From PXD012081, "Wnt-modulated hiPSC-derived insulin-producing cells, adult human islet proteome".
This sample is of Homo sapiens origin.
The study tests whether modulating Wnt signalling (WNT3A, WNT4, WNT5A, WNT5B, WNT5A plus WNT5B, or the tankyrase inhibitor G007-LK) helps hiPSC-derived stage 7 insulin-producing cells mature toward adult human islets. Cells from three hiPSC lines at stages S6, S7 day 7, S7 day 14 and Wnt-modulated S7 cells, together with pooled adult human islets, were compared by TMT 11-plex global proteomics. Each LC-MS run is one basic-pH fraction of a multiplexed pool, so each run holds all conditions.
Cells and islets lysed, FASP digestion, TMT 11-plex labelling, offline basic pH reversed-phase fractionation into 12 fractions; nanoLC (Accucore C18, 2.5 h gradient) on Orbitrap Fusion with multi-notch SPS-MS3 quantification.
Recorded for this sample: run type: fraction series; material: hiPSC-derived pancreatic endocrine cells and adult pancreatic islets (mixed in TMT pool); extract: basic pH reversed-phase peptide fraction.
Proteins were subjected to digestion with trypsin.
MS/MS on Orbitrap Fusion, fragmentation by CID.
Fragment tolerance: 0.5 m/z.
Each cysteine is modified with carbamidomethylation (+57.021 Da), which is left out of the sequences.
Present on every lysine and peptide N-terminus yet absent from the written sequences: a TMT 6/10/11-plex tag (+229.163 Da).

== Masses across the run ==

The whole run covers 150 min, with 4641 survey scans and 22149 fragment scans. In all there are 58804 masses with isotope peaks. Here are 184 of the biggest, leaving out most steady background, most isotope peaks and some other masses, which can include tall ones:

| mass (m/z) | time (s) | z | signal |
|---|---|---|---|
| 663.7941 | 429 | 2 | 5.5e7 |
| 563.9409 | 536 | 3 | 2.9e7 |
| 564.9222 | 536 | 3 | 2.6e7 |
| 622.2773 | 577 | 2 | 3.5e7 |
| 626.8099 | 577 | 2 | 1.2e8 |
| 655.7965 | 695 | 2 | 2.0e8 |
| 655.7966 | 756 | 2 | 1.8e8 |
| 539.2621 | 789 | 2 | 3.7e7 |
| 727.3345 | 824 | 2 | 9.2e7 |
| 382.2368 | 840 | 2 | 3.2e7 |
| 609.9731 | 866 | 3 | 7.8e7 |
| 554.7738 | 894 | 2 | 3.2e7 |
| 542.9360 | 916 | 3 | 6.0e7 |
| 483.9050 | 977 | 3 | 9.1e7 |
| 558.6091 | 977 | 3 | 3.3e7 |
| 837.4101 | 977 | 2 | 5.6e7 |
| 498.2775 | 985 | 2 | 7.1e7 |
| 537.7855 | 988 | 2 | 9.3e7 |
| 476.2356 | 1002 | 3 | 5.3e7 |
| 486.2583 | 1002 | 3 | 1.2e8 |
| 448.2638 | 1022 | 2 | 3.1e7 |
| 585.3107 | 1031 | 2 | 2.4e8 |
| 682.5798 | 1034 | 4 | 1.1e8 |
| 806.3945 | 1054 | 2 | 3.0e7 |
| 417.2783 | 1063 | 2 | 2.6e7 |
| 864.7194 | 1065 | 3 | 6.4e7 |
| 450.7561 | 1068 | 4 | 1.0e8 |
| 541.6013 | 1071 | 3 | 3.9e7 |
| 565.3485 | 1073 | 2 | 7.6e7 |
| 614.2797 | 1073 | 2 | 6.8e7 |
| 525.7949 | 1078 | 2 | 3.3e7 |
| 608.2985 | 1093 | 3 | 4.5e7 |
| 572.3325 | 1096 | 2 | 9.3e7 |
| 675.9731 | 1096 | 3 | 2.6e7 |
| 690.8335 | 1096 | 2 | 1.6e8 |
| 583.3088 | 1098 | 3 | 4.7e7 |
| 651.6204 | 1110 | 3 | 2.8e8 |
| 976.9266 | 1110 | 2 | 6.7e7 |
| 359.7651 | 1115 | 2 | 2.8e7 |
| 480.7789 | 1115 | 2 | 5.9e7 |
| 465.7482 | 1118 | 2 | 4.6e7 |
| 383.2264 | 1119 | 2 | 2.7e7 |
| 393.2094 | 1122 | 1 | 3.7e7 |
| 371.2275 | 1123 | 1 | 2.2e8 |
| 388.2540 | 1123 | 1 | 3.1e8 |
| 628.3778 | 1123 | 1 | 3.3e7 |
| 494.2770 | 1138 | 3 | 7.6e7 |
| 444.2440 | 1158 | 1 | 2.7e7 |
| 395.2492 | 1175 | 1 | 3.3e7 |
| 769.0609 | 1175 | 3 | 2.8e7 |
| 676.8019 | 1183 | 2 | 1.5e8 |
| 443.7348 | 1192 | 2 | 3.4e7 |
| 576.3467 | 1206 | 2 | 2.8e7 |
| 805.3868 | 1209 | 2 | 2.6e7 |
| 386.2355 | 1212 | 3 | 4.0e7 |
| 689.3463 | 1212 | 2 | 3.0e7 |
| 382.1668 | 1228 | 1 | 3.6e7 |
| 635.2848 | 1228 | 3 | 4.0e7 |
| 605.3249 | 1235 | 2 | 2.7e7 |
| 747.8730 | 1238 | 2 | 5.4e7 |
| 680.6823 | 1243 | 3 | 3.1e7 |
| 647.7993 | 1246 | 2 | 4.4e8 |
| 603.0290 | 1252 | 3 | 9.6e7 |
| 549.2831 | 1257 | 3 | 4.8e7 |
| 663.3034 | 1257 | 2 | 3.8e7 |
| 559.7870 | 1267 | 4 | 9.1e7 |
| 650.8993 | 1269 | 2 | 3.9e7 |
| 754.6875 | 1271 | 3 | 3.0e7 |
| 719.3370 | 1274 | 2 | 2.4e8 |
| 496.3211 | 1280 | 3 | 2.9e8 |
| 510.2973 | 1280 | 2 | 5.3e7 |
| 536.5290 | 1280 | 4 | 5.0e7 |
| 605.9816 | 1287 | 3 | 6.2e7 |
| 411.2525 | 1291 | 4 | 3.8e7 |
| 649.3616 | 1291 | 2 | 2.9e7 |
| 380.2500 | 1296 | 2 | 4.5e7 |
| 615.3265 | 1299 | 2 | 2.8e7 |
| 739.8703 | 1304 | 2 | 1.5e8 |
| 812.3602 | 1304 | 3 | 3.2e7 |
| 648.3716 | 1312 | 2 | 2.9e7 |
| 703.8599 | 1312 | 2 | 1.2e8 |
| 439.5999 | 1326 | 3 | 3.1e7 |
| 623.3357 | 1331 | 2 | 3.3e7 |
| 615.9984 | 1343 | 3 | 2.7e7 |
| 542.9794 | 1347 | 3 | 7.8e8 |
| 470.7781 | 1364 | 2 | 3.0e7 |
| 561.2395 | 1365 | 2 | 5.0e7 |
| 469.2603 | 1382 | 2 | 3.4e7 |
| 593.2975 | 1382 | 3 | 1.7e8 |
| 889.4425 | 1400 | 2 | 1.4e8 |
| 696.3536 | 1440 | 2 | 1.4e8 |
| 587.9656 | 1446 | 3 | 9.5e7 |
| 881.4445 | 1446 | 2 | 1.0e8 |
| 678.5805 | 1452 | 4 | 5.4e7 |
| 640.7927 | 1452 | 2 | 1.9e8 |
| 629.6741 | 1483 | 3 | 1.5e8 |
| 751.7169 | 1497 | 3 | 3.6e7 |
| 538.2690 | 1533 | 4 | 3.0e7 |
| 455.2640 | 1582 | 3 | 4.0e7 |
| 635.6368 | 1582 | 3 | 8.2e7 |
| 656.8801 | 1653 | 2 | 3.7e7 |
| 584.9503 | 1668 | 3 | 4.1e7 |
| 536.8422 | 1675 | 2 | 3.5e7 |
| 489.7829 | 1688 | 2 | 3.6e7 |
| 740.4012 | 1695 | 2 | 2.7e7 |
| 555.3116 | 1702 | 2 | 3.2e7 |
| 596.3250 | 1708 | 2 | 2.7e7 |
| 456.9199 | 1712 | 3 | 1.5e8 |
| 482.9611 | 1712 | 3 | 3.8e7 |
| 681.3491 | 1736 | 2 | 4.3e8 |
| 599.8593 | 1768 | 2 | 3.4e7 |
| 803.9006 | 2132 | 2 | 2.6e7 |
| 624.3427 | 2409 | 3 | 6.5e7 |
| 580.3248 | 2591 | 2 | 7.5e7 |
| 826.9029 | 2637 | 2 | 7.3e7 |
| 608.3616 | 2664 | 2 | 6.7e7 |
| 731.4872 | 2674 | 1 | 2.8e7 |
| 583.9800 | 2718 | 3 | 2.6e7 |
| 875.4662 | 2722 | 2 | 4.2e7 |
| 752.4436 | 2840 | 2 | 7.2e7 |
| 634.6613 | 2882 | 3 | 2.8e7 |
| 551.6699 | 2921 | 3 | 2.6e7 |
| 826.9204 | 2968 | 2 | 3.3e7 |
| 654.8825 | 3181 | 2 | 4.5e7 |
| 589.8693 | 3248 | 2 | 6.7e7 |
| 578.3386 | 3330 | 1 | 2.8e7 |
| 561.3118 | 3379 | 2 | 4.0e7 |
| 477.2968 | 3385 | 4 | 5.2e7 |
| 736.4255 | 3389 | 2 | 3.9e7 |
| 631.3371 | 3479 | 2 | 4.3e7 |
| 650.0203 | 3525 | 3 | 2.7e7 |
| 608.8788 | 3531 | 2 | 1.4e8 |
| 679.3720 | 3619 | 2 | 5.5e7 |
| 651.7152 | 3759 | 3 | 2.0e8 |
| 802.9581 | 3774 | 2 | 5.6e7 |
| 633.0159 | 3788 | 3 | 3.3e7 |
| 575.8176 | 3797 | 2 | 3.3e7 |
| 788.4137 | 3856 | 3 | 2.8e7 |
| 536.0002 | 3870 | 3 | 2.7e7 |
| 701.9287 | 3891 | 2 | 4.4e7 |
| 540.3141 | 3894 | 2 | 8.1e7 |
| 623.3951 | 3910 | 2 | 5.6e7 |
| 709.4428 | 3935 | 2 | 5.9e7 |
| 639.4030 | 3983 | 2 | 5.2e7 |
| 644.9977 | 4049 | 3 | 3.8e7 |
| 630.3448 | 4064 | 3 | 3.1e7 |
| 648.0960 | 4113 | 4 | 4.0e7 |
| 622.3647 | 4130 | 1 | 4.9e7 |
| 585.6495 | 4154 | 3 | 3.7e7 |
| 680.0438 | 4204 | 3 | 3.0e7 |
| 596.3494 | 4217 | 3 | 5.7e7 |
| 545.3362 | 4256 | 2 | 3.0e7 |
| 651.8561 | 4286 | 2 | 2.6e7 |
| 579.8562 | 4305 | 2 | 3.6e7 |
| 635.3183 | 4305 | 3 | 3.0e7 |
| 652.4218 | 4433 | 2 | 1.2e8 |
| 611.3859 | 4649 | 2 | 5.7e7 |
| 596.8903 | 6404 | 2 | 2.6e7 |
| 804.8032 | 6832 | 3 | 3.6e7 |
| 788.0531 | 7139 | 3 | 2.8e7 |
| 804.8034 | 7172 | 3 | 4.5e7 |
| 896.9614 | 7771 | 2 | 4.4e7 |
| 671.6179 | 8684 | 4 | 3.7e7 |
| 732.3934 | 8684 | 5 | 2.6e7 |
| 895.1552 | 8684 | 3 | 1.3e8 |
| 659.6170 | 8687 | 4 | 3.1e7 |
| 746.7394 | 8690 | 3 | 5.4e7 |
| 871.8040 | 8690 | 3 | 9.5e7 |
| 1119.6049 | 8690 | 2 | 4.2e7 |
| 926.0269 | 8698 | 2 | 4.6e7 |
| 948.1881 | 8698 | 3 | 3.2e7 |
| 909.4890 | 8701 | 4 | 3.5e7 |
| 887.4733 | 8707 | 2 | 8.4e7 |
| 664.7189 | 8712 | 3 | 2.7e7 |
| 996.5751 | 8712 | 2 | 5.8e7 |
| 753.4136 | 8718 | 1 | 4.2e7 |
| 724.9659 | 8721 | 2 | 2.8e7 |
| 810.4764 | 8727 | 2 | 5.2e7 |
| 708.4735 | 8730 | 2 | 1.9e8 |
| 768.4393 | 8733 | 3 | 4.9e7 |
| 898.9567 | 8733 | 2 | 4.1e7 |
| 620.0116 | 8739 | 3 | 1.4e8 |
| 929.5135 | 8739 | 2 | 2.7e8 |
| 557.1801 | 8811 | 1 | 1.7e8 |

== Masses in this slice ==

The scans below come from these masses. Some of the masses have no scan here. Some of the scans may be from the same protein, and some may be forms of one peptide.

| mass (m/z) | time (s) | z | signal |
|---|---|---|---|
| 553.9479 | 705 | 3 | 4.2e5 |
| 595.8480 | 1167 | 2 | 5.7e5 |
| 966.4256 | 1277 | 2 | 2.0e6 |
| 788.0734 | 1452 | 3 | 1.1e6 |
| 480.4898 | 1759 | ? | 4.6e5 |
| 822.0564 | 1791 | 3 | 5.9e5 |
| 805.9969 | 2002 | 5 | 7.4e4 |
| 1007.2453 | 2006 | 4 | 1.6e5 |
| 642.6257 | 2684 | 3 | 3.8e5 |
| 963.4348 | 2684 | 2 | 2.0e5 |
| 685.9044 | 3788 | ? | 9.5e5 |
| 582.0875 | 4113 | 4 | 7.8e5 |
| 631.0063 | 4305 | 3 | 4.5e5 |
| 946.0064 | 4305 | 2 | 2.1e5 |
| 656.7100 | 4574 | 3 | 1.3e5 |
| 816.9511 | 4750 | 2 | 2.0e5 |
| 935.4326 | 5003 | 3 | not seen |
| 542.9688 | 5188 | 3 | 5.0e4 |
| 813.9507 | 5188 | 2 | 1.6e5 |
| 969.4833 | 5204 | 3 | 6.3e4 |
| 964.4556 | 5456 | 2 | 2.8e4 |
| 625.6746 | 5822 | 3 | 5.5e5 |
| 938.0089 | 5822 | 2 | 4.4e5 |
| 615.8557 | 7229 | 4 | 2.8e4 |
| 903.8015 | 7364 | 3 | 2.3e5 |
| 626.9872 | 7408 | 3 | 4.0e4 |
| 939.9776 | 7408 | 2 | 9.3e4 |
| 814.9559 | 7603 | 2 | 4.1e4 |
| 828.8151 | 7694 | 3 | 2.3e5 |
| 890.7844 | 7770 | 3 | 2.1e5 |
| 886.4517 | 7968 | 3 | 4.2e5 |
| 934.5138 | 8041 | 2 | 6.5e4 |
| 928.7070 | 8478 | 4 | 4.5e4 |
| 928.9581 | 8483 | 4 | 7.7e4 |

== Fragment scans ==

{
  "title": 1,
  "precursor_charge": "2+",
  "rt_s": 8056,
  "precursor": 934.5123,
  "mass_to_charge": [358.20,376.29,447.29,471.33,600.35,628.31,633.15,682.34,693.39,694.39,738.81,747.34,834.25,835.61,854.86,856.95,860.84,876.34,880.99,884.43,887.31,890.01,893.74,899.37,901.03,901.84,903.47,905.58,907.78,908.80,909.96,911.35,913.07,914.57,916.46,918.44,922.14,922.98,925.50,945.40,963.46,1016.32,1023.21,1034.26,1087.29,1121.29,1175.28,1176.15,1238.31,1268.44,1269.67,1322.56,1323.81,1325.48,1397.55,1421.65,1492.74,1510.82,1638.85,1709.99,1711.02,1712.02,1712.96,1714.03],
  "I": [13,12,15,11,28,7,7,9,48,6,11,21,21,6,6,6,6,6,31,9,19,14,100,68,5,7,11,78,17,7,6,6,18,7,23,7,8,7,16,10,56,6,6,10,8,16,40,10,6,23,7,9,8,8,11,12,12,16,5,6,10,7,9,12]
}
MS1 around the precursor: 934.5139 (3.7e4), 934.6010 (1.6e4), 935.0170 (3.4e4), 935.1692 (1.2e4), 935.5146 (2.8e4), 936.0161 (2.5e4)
Fragment annotation:
ion	m/z
y1 +K	376.29
y2 +A	447.29
y4 +FV	693.39
y6 +PD	905.58
y10	1397.55
y11 +L	1510.82
b1 +Q	358.20
b2 +L	471.33
b3 +E	600.35
b4 +F	747.34
b6 +SE	963.46
b9 +PDF	1322.56
b10 +V	1421.65
b11 +A	1492.74
b6-H2O	945.40
parent-H2O++	925.50
y4 iso1	694.39
Best hit: QLEFSEPDFVAK (prob. 99%)

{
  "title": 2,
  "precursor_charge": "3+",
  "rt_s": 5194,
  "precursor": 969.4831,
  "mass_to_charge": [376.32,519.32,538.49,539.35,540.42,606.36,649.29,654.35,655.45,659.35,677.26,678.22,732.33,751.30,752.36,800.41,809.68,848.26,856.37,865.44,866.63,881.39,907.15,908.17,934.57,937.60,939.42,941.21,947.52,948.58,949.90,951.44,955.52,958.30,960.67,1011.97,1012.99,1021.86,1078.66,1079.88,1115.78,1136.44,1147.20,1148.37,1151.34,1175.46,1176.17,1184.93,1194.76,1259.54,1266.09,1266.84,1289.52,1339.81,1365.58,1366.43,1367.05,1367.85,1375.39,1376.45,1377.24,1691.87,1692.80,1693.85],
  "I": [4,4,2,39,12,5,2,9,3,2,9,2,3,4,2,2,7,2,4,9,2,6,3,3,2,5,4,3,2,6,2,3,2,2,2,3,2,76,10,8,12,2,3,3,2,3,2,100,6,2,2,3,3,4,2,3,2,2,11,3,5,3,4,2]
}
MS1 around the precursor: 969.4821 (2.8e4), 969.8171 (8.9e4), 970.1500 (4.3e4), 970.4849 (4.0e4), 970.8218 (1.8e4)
Fragment annotation:
ion	m/z
y1 +K	376.32
y2 +Y	539.35
y3 +N[+0.9840]	654.35
y4 +P	751.30
y5 +N	865.44
y17++	1115.78
y19++ +SA	1194.76
b2 +CE	519.32
b3 +S	606.36
b4 +A	677.26
b16++	1021.86
b17++ +N	1078.66
b19++ +PN[+0.9840]	1184.93
b20++ +Y	1266.09
y2 iso1	540.42
y3 iso1	655.45
b4 iso1	678.22
y4 iso1	752.36
y5 iso1	866.63
Best hit: CESAPGCGVWQRPVIDNPN[+0.9840]YK (prob. 99%)

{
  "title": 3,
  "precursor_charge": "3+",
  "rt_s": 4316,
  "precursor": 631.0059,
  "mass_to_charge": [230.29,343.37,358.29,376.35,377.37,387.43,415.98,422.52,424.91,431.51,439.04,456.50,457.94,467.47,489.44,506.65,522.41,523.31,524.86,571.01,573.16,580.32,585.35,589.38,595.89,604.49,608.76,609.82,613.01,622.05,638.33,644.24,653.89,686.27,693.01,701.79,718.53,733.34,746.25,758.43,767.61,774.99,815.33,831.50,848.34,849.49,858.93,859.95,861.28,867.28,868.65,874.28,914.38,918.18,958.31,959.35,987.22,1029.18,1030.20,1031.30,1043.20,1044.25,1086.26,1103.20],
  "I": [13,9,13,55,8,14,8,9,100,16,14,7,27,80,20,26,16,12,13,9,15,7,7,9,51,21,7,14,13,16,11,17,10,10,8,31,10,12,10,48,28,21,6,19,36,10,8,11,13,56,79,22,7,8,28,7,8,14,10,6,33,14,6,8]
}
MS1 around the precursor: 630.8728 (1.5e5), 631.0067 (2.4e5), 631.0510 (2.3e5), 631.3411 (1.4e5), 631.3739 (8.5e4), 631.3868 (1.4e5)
Fragment annotation:
ion	m/z
y1 +K	376.35
y3 +DM[+15.9949]	638.33
y5 +PL	848.34
y5++	424.91
y6++ +E	489.44
y11++	767.61
b1 +Q	358.29
b6	914.38
b6++	457.94
b7++ +E	522.41
b8++ +P	571.01
b11++ +LDM[+15.9949]	758.43
y4-H2O	733.34
y5-NH3	831.50
y1 iso1	377.37
y5 iso1	849.49
Best hit: QPPSQFEPLDM[+15.9949]K (prob. 99%)

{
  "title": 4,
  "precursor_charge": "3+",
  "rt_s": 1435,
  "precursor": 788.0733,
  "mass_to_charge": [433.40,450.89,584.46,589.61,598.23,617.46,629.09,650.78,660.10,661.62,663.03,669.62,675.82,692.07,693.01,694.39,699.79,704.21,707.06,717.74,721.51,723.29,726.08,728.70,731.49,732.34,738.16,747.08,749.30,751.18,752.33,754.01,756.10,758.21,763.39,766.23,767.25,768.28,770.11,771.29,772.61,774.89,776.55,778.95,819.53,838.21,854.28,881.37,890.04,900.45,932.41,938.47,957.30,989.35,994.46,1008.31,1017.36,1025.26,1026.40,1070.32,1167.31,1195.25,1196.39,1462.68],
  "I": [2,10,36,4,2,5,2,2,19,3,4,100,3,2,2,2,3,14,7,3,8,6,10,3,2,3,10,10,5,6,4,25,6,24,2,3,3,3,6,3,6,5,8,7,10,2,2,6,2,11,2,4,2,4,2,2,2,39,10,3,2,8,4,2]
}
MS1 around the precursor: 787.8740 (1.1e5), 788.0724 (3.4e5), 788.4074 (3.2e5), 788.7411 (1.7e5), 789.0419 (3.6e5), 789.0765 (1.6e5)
Fragment annotation:
ion	m/z
y7	900.45
y7++	450.89
y9 +P[+15.9949]G	1070.32
y10++ +P	584.46
y12++ +P[+15.9949]G	669.62
y13++ +N	726.08
b7	854.28
b9 +GN	1025.26
b11 +P[+15.9949]G	1195.25
b14 +PP[+15.9949]G	1462.68
y12-H2O++	660.10
b9 iso1	1026.40
b11 iso1	1196.39
Best hit: VGPP[+15.9949]GSNGNP[+15.9949]GPP[+15.9949]GP[+15.9949]P[+15.9949]GPSGK (prob. 55%); alternatively VGP[+15.9949]PGSNGNP[+15.9949]GPP[+15.9949]GP[+15.9949]P[+15.9949]GPSGK (prob. 10%)
Too few site-determining ions to place the modification firmly.

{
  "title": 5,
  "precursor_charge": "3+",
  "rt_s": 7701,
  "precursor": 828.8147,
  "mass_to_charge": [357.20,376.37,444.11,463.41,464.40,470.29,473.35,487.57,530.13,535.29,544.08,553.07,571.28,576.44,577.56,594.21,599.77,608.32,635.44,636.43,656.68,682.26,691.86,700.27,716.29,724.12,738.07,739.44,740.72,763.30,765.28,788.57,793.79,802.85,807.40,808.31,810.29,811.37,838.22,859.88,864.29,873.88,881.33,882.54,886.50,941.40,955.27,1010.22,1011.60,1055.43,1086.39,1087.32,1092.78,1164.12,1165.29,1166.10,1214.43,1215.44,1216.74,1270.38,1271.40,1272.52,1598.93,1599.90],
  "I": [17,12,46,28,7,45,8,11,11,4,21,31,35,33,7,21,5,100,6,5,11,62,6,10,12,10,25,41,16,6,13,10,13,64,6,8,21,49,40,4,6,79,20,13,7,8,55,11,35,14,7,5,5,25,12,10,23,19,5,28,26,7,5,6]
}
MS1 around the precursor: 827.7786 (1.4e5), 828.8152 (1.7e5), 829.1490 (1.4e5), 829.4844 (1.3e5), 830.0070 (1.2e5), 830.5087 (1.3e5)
Fragment annotation:
ion	m/z
y3 +LSK	576.44
y4 +Y	739.44
y5 +A	810.29
y6 +A	881.33
y7 +E	1010.22
y9 +PY	1270.38
y10++ +Q	700.27
y12 +SL	1598.93
y15++ +LKD	1092.78
b4	886.50
b4++	444.11
b5++ +S	487.57
b6 +L	1086.39
b6++	544.08
b7 +Q	1214.43
b7++	608.32
b8++ +P	656.68
b9++ +Y	738.07
b10++ +E	802.85
b11++ +A	838.22
b12++ +A	873.88
b13++ +Y	955.27
b14++ +L	1011.60
b15++ +S	1055.43
b10-NH3++ or b10-H2O++	793.79
y3 iso1	577.56
b6 iso1	1087.32
b7 iso1	1215.44
y9 iso1	1271.40
Best hit: ALKDSLQPYEAAYLSK (prob. 99%)

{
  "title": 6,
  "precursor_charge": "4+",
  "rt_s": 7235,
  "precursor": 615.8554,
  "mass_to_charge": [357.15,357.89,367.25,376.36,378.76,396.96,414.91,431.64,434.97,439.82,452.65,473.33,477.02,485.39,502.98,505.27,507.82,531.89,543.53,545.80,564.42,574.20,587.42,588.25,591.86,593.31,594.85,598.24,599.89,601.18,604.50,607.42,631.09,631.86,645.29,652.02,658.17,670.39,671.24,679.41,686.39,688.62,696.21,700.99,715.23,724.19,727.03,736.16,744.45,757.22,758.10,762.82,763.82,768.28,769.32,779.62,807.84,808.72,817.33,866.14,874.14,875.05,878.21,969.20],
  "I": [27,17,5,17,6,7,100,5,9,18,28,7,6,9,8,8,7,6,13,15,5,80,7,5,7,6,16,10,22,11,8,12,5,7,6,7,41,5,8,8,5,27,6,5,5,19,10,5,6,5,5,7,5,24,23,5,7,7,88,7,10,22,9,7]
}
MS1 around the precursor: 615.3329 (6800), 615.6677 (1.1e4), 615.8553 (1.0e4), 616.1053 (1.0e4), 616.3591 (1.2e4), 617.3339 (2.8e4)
Fragment annotation:
ion	m/z
y1 +K	376.36
y6++	574.20
y8++ +ND	688.62
y9++ +A	724.19
y10++ +W	817.33
b3 +RIV	598.24
b4++ +D	357.15
b5++ +D	414.91
b7++ +WA	543.53
b9++ +ND	658.17
Best hit: RIVDDWANDGWGLKK (prob. 99%)

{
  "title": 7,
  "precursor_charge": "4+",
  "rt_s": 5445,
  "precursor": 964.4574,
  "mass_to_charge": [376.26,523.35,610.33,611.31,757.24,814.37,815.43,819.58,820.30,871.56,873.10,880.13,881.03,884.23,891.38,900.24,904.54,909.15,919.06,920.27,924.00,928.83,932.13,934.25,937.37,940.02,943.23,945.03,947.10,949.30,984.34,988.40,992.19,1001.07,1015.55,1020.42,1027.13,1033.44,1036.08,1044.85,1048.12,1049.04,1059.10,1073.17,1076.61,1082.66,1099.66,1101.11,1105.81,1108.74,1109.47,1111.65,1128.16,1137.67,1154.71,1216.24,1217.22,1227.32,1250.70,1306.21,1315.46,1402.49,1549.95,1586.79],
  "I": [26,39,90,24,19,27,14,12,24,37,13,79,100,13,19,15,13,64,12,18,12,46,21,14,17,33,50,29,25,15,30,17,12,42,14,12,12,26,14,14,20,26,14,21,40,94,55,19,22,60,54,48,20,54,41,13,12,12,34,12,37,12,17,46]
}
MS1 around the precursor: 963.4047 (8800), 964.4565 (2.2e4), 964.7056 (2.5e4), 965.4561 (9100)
Fragment annotation:
ion	m/z
y1 +K	376.26
y2 +F	523.35
y3 +S	610.33
y4 +F	757.24
y5 +G	814.37
y6 +E	943.23
y14++	884.23
y17++ +PSS	1020.42
y19++ +KG	1227.32
b6	988.40
b10	1402.49
b12++ +KG	909.15
b14++ +PS	1001.07
b15++ +S	1044.85
b16++ +E	1108.74
b17++ +G	1137.67
b19++ +PE	1250.70
b20++ +E	1315.46
b25++	1549.95
b14-H2O++	992.19
b20-H2O++	1306.21
y15-H2O++ or y22+++	919.06
y3 iso1	611.31
y5 iso1	815.43
Best hit: QEEEQDLDGEKGPSSEGPEEED[-18.0106]GEGFSFK (prob. 45%); alternatively QEEEQDLDGEKGPSSEGPEE[-18.0106]EDGEGFSFK (prob. 15%); alternatively QEEEQDLDGEKGPSSEGPEEE[-18.0106]DGEGFSFK (prob. 10%); alternatively QEEEQDLDGEKGPSSEGPEEEDGE[-18.0106]GFSFK (prob. 5%)
Too few site-determining ions to place the modification firmly.

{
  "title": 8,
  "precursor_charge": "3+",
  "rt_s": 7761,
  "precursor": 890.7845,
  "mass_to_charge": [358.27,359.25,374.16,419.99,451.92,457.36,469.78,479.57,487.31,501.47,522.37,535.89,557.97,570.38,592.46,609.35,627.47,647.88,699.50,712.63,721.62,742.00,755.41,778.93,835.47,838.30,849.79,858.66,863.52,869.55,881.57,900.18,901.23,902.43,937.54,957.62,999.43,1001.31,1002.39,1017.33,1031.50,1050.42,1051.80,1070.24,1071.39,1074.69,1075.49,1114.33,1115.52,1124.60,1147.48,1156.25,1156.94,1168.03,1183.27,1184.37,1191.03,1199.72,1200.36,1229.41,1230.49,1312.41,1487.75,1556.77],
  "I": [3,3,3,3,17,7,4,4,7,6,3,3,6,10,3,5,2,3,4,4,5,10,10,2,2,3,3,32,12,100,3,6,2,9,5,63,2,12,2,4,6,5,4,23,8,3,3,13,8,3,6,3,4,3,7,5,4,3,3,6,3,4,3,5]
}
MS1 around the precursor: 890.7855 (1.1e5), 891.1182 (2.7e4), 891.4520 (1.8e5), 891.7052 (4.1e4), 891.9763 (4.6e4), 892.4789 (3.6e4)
Fragment annotation:
ion	m/z
y3 +SPR	359.25
y4 +Y	522.37
y9	957.62
y10 +L	1070.24
y14	1556.77
y14++	778.93
y15++ +I	835.47
b1 +Q	358.27
b2 +V	457.36
b3 +L	570.38
b4 +G	627.47
b5 +Q	755.41
b6 +M[+15.9949]	902.43
b6++	451.92
b7 +V	1001.31
b8 +I	1114.33
b11 +DEE	1487.75
b17++	1031.50
b7 iso1	1002.39
y10 iso1	1071.39
b8 iso1	1115.52
Best hit: QVLGQM[+15.9949]VIDEELLGD[-18.0106]GHSYSPR (prob. 85%)

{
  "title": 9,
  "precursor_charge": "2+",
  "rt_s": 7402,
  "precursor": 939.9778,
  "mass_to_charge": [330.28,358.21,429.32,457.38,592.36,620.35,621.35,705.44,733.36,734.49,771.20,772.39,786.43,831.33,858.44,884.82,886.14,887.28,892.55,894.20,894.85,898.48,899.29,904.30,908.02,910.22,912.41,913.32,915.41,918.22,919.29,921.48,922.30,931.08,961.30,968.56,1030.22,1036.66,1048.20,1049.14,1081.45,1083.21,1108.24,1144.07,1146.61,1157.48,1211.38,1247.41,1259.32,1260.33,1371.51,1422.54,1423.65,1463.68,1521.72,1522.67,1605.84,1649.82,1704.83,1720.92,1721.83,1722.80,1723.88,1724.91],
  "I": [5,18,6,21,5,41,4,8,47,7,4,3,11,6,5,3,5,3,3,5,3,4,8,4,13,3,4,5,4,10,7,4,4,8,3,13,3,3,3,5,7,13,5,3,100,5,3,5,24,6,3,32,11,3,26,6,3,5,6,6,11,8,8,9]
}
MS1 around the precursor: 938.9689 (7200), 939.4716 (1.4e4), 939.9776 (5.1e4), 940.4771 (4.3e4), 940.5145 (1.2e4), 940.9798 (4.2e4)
Fragment annotation:
ion	m/z
y6	831.33
y7 +S	918.22
y9 +PM	1146.61
y10 +L	1259.32
y11 +Y	1422.54
y12 +V	1521.72
b1 +Q	358.21
b2 +V	457.38
b3 +Y	620.35
b4 +L	733.36
b9	1371.51
b11 +YA	1605.84
b12 +V	1704.83
a1	330.28
a2	429.32
a3	592.36
a4	705.44
parent-H2O++	931.08
b3 iso1	621.35
b4 iso1	734.49
y7 iso1	919.29
y10 iso1	1260.33
y11 iso1	1423.65
y12 iso1	1522.67
Best hit: QVYLPMSYCYAVR (prob. 99%)

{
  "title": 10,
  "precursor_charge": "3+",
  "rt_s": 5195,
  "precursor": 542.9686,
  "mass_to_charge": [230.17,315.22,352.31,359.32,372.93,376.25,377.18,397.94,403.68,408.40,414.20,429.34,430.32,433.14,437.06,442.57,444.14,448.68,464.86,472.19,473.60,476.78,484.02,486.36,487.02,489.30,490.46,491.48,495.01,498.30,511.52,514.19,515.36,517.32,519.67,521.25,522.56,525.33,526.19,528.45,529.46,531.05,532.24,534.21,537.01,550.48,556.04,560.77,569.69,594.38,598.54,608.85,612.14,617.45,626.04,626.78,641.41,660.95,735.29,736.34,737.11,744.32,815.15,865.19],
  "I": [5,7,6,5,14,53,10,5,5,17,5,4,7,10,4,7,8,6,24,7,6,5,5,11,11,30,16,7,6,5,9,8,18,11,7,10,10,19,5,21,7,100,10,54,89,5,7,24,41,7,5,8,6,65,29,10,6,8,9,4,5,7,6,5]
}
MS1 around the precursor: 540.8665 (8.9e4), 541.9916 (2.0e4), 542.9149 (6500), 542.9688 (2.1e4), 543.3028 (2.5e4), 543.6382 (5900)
Fragment annotation:
ion	m/z
y1 +K	376.25
y2 +L	489.30
b6++	433.14
b10++	626.78
y5-H2O++	372.93
y6-H2O++	408.40
b10-H2O++	617.45
b9++ or y9++	569.69
parent-H2O+++	537.01
y1 iso1	377.18
Best hit: LFSCGADGTLK (prob. 99%)

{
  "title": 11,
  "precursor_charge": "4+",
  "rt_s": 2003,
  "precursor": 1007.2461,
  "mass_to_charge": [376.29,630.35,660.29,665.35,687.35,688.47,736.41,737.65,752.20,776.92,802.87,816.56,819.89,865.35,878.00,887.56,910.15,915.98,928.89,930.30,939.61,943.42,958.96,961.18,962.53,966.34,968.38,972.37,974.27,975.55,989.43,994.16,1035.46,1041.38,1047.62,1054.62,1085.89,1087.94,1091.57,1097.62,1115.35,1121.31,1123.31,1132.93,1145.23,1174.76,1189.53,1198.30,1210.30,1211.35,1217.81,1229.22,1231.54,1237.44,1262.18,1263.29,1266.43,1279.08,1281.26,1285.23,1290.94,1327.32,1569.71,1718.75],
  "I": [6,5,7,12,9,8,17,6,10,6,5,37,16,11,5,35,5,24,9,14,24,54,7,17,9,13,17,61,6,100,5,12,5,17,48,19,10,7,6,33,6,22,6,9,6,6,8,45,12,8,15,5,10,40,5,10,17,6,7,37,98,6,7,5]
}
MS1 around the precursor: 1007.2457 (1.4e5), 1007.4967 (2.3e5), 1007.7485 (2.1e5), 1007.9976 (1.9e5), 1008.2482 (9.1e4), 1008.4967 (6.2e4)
Fragment annotation:
ion	m/z
y1 +K	376.29
y3 +CE	665.35
y4 +A	736.41
y5 +E	865.35
y8 +SEE	1210.30
y12	1569.71
y17++	1198.30
y19+++ +KE	961.18
y21+++ +EE	1047.62
y24+++ +AAD	1132.93
y27+++ +PSE	1237.44
b4	630.35
b7 +AAD	887.56
b10++ +EEK	752.20
b11++ +E	816.56
b13++ +PQ	928.89
b16++ +KNE	1229.22
b16+++	819.89
b18+++ +SS	878.00
b19+++ +N	915.98
b20+++ +A	939.61
b23+++ +SEE	1054.62
b24+++ +E	1097.62
b25+++ +A	1121.31
b26+++ +C	1174.76
b27+++ +E	1217.81
y15++ or y22+++	1085.89
y17-NH3++ or y17-H2O++	1189.53
y8 iso1	1211.35
Best hit: SPSEAADEEKEPQKNESSNASEEEACEK (prob. 99%)

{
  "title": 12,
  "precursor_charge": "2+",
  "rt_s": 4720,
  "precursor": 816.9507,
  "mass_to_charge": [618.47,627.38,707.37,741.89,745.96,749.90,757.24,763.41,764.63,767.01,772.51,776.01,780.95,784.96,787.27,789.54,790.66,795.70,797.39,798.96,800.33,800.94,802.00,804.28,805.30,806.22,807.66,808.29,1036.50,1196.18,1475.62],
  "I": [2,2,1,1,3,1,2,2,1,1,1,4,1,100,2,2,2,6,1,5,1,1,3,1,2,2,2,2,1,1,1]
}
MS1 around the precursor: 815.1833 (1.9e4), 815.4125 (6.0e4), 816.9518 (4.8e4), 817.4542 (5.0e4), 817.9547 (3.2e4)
Fragment annotation: nothing assigned
Best hit: PSAAGINLM[+15.9949]IGSTR (prob. 55%)

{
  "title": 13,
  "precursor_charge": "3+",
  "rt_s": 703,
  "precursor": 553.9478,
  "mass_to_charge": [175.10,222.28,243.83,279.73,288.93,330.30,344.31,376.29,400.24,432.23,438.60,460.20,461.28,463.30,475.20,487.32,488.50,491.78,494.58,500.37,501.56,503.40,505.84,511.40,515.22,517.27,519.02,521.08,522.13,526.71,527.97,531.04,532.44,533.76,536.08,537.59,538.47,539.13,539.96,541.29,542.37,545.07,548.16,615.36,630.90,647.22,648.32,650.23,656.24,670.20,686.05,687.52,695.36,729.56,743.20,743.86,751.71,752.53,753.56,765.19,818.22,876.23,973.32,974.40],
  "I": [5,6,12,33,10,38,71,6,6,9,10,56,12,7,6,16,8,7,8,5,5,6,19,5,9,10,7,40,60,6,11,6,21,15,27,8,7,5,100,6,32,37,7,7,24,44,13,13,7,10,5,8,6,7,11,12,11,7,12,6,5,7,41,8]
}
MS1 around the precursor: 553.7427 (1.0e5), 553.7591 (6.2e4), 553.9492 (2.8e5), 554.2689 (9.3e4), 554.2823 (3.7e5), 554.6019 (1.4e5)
Fragment annotation:
ion	m/z
y1 +R	175.10
y3 +PQ	400.24
y5 +SY	650.23
y7++ +PE	438.60
y8 +P	973.32
y8++	487.32
b2++ +GR	222.28
b3++ +D	279.73
b4++ +E	344.31
b7++ +PPE	505.84
b9++ +SY	630.90
b11++ +PQ	743.86
b3-NH3	541.29
b6-H2O++	432.23
b4-NH3 or b10-H2O++	670.20
y11++ or b4	687.52
parent-H2O+++	548.16
y8 iso1	974.40
Best hit: GRDEPPESYPQR (prob. 99%)

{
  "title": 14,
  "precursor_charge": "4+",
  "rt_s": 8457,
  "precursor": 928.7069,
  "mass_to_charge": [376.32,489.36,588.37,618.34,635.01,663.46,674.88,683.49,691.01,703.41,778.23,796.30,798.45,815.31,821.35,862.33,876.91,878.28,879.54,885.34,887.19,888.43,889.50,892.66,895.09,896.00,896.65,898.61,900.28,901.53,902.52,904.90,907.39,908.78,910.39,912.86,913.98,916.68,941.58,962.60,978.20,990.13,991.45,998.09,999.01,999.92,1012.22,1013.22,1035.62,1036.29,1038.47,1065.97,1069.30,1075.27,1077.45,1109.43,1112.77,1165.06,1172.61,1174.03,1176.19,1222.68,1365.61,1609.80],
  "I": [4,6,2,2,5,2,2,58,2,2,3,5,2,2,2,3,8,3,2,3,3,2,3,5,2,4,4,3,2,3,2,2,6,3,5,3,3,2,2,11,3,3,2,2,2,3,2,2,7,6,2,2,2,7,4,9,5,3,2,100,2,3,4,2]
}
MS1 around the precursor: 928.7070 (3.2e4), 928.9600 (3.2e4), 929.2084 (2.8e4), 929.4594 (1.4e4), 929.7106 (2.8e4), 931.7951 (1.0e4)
Fragment annotation:
ion	m/z
y1 +K	376.32
y2 +L	489.36
y4 +DV	703.41
y6 +GE	889.50
y10++	635.01
y11 +P	1365.61
y11++	683.49
y14++ +FFE	895.09
b12++	798.45
b15++ +QEA	962.60
b17++ +FF	1109.43
b18++ +E	1174.03
b19++ +P	1222.68
b8-H2O	1077.45
Best hit: TAHNDTEPIEEEQEAFFEPPPGQGEDVLK (prob. 90%)

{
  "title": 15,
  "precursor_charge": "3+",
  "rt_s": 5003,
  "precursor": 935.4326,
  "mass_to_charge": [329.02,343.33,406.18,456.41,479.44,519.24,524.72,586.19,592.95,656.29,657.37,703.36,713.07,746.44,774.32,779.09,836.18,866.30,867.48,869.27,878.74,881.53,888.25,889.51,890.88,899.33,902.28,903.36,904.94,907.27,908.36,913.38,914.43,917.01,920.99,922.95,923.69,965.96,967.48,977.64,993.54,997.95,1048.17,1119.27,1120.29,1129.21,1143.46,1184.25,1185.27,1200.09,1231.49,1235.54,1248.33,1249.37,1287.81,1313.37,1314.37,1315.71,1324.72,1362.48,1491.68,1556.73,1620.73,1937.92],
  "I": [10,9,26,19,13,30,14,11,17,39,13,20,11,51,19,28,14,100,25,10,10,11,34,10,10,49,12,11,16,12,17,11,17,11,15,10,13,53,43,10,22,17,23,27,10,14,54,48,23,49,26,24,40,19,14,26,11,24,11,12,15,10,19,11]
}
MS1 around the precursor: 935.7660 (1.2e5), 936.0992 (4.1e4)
Fragment annotation:
ion	m/z
y3 +ACR	406.18
y4 +L	519.24
y5 +H	656.29
y7 +PL	866.30
y8 +T	967.48
y10 +GC	1184.25
y10++	592.95
y11 +E	1313.37
y13 +NE	1556.73
y13++	779.09
y15++ +AE	878.74
y15+++	586.19
y21++	1231.49
b4	703.36
b5 +A	774.32
b6 +N	888.25
b7 +C	1048.17
b7++	524.72
b8 +A	1119.27
b9 +E	1248.33
b10 +N	1362.48
b11 +E	1491.68
b11++	746.44
b12 +E	1620.73
b18++	1143.46
b19++ +L	1200.09
b20++ +A	1235.54
b21++ +C	1315.71
y7 iso1	867.48
b8 iso1	1120.29
y10 iso1	1185.27
b9 iso1	1249.37
y11 iso1	1314.37
Best hit: IISCANCAENEEGCTPLHLACR (prob. 99%)

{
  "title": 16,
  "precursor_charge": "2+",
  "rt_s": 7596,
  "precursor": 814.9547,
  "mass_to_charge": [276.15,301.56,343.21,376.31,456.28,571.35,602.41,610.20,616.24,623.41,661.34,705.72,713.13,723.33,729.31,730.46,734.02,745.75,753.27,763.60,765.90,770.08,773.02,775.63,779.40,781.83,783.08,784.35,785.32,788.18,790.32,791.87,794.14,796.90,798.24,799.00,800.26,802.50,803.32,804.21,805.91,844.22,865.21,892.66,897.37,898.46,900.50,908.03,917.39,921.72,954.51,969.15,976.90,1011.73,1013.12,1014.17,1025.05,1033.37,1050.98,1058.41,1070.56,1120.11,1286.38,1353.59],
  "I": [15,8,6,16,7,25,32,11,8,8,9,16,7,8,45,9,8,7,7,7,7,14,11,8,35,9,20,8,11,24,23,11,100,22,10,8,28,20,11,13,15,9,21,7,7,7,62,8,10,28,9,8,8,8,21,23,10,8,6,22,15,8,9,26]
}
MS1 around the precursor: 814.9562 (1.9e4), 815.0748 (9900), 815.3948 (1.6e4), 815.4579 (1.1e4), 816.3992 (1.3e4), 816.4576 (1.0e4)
Fragment annotation:
ion	m/z
y2 +TR	276.15
y6	616.24
y7 +I	729.31
y8 +D	844.22
y10 +TL	1058.41
y12 +ID	1286.38
b1 +I	343.21
b2 +I	456.28
b3 +D	571.35
b5 +TL	785.32
b6 +D	900.50
b8 +IG	1070.56
b11 +PAD	1353.59
parent-H2O++	805.91
y7 iso1	730.46
Best hit: IIDTLDIGPADTR (prob. 99%)

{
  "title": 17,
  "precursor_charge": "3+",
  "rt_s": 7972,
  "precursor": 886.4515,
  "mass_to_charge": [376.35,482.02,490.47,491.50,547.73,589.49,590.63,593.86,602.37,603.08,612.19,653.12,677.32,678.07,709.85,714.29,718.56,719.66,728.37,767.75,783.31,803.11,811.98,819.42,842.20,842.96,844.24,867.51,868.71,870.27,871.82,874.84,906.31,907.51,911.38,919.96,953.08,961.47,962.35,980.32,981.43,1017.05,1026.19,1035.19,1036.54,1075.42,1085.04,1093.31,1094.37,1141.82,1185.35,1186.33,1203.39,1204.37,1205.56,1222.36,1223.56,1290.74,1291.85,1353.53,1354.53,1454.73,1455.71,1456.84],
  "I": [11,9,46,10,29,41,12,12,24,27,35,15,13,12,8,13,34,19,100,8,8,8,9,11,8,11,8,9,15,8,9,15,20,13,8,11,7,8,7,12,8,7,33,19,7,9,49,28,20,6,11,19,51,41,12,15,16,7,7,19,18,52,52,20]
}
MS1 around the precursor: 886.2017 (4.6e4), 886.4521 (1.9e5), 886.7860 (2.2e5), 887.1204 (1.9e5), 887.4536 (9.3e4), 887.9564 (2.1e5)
Fragment annotation:
ion	m/z
y1 +K	376.35
y2 +N	490.47
y3 +V	589.49
y5 +TE	819.42
y6 +S	906.31
y9 +PAE	1203.39
y9++	602.37
y10++ +T	653.12
y12++ +EM	783.31
y20++	1186.33
b8	980.32
b10++ +IE	612.19
b11 +M	1353.53
b11++	677.32
b12 +T	1454.73
b14++ +PA	811.98
b16++ +ES	919.96
b18++ +TE	1035.19
b20++ +VN	1141.82
b14-H2O++	803.11
b17-H2O++	961.47
b18-H2O++	1026.19
y11++ or y4	718.56
b9-H2O or b19-H2O++	1075.42
y2 iso1	491.50
y3 iso1	590.63
y6 iso1	907.51
b8 iso1	981.43
y9 iso1	1204.37
b11 iso1	1354.53
b12 iso1	1455.71
Best hit: GLFSSDSGIEMTPAESTEVNK (prob. 99%)

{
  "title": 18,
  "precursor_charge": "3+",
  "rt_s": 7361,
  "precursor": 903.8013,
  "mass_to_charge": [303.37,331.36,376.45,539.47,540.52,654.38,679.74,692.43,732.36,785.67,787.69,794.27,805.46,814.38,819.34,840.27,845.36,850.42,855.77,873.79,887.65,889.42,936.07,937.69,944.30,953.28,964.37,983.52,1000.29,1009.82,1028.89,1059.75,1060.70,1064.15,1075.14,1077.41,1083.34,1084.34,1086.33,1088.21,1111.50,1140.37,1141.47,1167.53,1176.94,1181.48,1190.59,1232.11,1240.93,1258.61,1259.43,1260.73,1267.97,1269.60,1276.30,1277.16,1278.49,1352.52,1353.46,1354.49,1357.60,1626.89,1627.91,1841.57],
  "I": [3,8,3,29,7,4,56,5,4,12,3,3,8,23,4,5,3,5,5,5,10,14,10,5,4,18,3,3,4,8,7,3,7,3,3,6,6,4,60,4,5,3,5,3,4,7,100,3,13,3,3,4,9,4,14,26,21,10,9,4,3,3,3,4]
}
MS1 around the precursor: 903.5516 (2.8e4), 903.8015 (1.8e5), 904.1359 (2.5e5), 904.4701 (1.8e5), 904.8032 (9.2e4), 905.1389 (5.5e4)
Fragment annotation:
ion	m/z
y1 +K	376.45
y2 +Y	539.47
y3 +D	654.38
y5 +GE	840.27
y7 +KC	1357.60
y7++	679.74
y9++ +PD	785.67
y10 +G	1626.89
y10++	814.38
y11++ +F	887.65
y12++ +M	953.28
y13++ +I	1009.82
y15++ +YT	1141.47
y16++ +P	1190.59
b1 +T	331.36
b4 +PYT	692.43
b5 +I	805.46
b10	1352.52
b11++ +K	855.77
b15++	1086.33
b16++ +Y	1167.53
y6-NH3	983.52
y2 iso1	540.52
b10 iso1	1353.46
y10 iso1	1627.91
Best hit: TPYTIMFGPDKCGEDYK (prob. 99%)

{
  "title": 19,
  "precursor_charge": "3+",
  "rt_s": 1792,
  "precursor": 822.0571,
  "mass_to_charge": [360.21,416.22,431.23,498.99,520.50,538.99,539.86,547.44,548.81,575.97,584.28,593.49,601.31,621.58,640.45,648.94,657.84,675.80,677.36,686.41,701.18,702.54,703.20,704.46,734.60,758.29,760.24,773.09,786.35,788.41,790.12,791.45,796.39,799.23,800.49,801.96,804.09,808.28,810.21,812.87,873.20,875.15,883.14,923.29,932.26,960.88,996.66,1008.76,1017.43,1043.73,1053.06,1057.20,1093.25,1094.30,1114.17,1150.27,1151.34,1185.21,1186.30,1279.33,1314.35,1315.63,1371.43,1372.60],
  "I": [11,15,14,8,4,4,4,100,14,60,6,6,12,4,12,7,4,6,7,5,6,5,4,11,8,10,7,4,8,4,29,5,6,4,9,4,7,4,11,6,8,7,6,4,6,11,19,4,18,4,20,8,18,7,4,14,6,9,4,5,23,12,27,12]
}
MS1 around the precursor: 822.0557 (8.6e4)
Fragment annotation:
ion	m/z
y3 +GQR	360.21
y4 +A	431.23
y6 +GL	601.31
y10	996.66
y10++	498.99
y11 +P	1093.25
y11++	547.44
y12 +G	1150.27
y12++	575.97
y13++ +E	640.45
y14++ +A	675.80
y15++ +G	704.46
y17++ +PS	796.39
b2 +GE	416.22
b5 +P[+15.9949]GD	701.18
b7 +DG	873.20
b9 +PS	1057.20
b11 +GA	1185.21
b12 +E	1314.35
b12++	657.84
b13 +G	1371.43
b13++	686.41
b14++ +P	734.60
b15++ +P[+15.9949]	791.45
b19++	960.88
b20++ +L	1017.43
b21++ +A	1053.06
y6-NH3	584.28
y8-H2O	808.28
b13-H2O++	677.36
y11 iso1	1094.30
y12 iso1	1151.34
b11 iso1	1186.30
b13 iso1	1372.60
Best hit: GEP[+15.9949]GDDGPSGAEGPP[+15.9949]GPQGLAGQR (prob. 70%)

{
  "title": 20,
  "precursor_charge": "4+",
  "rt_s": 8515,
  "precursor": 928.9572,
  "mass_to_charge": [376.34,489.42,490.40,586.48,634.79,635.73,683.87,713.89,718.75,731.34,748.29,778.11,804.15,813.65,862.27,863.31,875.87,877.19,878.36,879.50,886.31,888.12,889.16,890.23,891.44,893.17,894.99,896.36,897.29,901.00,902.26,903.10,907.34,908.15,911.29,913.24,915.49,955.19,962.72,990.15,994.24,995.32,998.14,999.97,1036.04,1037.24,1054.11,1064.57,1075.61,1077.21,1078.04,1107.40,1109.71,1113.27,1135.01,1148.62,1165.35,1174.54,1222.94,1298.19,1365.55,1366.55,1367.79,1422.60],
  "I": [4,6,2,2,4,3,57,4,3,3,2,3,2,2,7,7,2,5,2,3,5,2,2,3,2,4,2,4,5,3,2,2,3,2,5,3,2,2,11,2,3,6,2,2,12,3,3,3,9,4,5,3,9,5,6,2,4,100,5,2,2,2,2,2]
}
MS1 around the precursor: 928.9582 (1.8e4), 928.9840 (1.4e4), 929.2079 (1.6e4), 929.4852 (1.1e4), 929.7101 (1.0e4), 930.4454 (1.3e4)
Fragment annotation:
ion	m/z
y1 +K	376.34
y2 +L	489.42
y11++	683.87
b15++	962.72
b16++ +F	1036.04
b17++ +F	1109.71
y2 iso1	490.40
Best hit: TAHNDTEPIEEEQEAFFEPPPGQGEDVLK at M+1 (prob. 65%); alternatively TAHN[+0.9840]DTEPIEEEQEAFFEPPPGQGEDVLK (prob. 10%); alternatively TAHNDTEPIEEEQ[+0.9840]EAFFEPPPGQGEDVLK (prob. 5%)

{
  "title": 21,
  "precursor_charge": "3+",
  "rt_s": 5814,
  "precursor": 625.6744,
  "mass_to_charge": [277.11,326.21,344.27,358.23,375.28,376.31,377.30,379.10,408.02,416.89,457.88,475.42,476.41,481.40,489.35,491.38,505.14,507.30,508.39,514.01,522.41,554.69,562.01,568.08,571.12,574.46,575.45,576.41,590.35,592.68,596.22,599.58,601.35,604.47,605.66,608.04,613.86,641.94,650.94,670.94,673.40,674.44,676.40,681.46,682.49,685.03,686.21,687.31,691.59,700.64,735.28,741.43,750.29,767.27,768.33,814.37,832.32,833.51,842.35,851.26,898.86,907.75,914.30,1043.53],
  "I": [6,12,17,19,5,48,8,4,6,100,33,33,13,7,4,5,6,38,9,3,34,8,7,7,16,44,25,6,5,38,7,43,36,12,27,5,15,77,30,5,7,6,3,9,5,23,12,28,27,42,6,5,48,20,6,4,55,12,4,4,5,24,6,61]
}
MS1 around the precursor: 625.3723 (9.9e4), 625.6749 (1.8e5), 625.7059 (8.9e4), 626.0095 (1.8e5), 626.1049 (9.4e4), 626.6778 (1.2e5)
Against scan 3, the neutral mass is about 15.99 Da lighter. Recurring here: that scan's b1, b6++, b7++, b8++ and y1. Moved by the same mass, divided by the ion's charge: scan 3's b11++ to 750.29, y5 to 832.32, y5++ to 416.89, y6++ to 481.40.
Fragment annotation:
ion	m/z
y1 +K	376.31
y2 +M	507.30
y4 +LD	735.28
y5 +P	832.32
y5++	416.89
y6++ +E	481.40
y7++ +F	554.69
b1 +Q	358.23
b5	767.27
b6++ +F	457.88
b7 +E	1043.53
b7++	522.41
b8++ +P	571.12
b10++ +LD	685.03
b11++ +M	750.29
y2-H2O	489.35
y5-H2O	814.37
b11-H2O++	741.43
y1 iso1	377.30
y2 iso1	508.39
b5 iso1	768.33
y5 iso1	833.51
Best hit: QPPSQFEPLDMK (prob. 99%)

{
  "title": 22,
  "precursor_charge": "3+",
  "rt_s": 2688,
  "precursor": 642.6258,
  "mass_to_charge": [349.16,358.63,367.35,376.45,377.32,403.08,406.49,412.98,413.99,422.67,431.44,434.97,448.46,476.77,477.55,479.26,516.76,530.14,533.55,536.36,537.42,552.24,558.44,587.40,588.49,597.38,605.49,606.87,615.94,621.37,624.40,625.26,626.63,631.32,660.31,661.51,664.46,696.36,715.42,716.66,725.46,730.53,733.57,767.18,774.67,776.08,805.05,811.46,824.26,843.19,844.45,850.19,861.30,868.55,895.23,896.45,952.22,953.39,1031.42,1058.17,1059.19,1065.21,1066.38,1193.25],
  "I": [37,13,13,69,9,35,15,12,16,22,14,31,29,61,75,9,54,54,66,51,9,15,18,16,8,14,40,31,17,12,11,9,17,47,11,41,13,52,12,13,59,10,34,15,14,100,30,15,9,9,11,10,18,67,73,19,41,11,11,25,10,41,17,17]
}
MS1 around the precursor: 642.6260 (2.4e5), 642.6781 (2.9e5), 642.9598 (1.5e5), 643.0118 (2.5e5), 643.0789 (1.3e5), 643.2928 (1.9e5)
Fragment annotation:
ion	m/z
y1 +K	376.45
y2 +C	536.36
y4 +DC	811.46
y4++	406.49
y5 +G	868.55
y5++	434.97
y6 +Y	1031.42
y7++ +A	552.24
b4	664.46
b5 +C	824.26
b6++ +A	448.46
b7++ +Y	530.14
b8++ +G	558.44
b9++ +D	615.94
b11++ +CC	776.08
b9-H2O++	606.87
y3 or y9++	696.36
y1 iso1	377.32
y2 iso1	537.42
Best hit: SFAECAYGDCCK (prob. 99%)

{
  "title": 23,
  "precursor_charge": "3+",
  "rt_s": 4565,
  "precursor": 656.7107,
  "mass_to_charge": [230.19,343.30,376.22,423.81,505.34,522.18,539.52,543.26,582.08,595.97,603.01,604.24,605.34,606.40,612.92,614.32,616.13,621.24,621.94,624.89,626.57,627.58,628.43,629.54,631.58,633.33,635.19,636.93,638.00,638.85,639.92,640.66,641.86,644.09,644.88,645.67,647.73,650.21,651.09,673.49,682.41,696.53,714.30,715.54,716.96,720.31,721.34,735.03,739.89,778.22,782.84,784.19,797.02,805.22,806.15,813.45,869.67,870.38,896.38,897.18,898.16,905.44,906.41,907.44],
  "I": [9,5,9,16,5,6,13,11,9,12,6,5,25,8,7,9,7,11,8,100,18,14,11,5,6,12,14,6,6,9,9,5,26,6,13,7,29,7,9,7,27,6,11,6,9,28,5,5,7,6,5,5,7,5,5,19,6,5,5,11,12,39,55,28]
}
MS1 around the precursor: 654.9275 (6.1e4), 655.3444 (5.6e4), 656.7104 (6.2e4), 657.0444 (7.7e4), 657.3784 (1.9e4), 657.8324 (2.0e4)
Fragment annotation:
ion	m/z
y1 +K	376.22
y3 +NC	650.21
y6++ +KLQ	624.89
y7++ +D	682.41
y8++ +D	739.89
y9++ +F	813.45
b1 +L	343.30
b3 +FD	605.34
b4 +D	720.31
b5++ +K	539.52
b6++ +L	595.97
b8++ +QN	716.96
b9++ +C	797.02
y3-NH3	633.33
b3 iso1	606.40
b4 iso1	721.34
Best hit: LFDDKLQNCK (prob. 99%)

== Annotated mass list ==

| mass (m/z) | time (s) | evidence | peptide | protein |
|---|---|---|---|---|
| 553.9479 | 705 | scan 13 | GRDEPPESYPQR | EIF2AK4 |
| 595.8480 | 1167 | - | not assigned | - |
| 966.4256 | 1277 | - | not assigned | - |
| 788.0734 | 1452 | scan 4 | VGPP[+15.9949]GSNGNP[+15.9949]GPP[+15.9949]GP[+15.9949]P[+15.9949]GPSGK (uncertain) | COL2A1, if the peptide is right |
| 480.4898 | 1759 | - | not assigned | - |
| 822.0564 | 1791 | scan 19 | GEP[+15.9949]GDDGPSGAEGPP[+15.9949]GPQGLAGQR (uncertain) | COL2A1, if the peptide is right |
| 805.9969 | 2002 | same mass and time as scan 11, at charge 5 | SPSEAADEEKEPQKNESSNASEEEACEK | RANBP3 |
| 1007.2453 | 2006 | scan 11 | SPSEAADEEKEPQKNESSNASEEEACEK | RANBP3 |
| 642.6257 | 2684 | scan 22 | SFAECAYGDCCK | ADAM9 |
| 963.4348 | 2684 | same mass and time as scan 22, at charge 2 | SFAECAYGDCCK | ADAM9 |
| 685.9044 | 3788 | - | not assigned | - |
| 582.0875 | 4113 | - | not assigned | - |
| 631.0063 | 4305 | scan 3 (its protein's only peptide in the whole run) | QPPSQFEPLDM[+15.9949]K | MCM7 (rests on one peptide) |
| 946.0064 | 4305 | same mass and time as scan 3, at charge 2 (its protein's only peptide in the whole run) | QPPSQFEPLDM[+15.9949]K | MCM7 (rests on one peptide) |
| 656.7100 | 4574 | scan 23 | LFDDKLQNCK | OSBPL9 |
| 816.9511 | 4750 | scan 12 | PSAAGINLM[+15.9949]IGSTR (uncertain) | DHX9, if the peptide is right |
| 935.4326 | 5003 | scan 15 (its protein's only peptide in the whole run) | IISCANCAENEEGCTPLHLACR | PLA2G6 (rests on one peptide) |
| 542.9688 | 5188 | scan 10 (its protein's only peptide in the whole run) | LFSCGADGTLK | DMXL2 (rests on one peptide) |
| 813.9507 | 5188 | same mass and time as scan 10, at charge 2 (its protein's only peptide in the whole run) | LFSCGADGTLK | DMXL2 (rests on one peptide) |
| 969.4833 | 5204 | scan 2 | CESAPGCGVWQRPVIDNPN[+0.9840]YK | CANX |
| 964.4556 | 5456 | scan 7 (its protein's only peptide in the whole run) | QEEEQDLDGEKGPSSEGPEEED[-18.0106]GEGFSFK (only a guess) | MXRA7, if the peptide is right (rests on one peptide) |
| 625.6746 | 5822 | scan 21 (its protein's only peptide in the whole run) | QPPSQFEPLDMK | MCM7 (rests on one peptide) |
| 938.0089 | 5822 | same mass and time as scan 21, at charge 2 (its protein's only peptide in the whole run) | QPPSQFEPLDMK | MCM7 (rests on one peptide) |
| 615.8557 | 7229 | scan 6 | RIVDDWANDGWGLKK | CANX |
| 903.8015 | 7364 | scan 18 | TPYTIMFGPDKCGEDYK | CANX |
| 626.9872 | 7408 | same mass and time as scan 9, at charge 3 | QVYLPMSYCYAVR | LSS |
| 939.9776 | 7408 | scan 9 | QVYLPMSYCYAVR | LSS |
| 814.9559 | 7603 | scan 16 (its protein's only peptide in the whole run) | IIDTLDIGPADTR | MATN3 (rests on one peptide) |
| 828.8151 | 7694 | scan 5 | ALKDSLQPYEAAYLSK | COG5 |
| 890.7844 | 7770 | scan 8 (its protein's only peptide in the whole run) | QVLGQM[+15.9949]VIDEELLGD[-18.0106]GHSYSPR | PSMB4 (rests on one peptide) |
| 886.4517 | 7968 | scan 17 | GLFSSDSGIEMTPAESTEVNK | RTN1 |
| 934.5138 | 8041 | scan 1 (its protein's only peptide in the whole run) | QLEFSEPDFVAK | C14orf119 (rests on one peptide) |
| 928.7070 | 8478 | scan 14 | TAHNDTEPIEEEQEAFFEPPPGQGEDVLK | ZNF143 |
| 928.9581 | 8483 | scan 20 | TAHNDTEPIEEEQEAFFEPPPGQGEDVLK at M+1 (uncertain) | ZNF143, if the peptide is right |

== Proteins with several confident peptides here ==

- Scans 2, 6 and 18: 3 peptides of Calnexin (CANX, P27824). These scans cover residues 183-199, 360-380 and 445-459 of its 592 residues.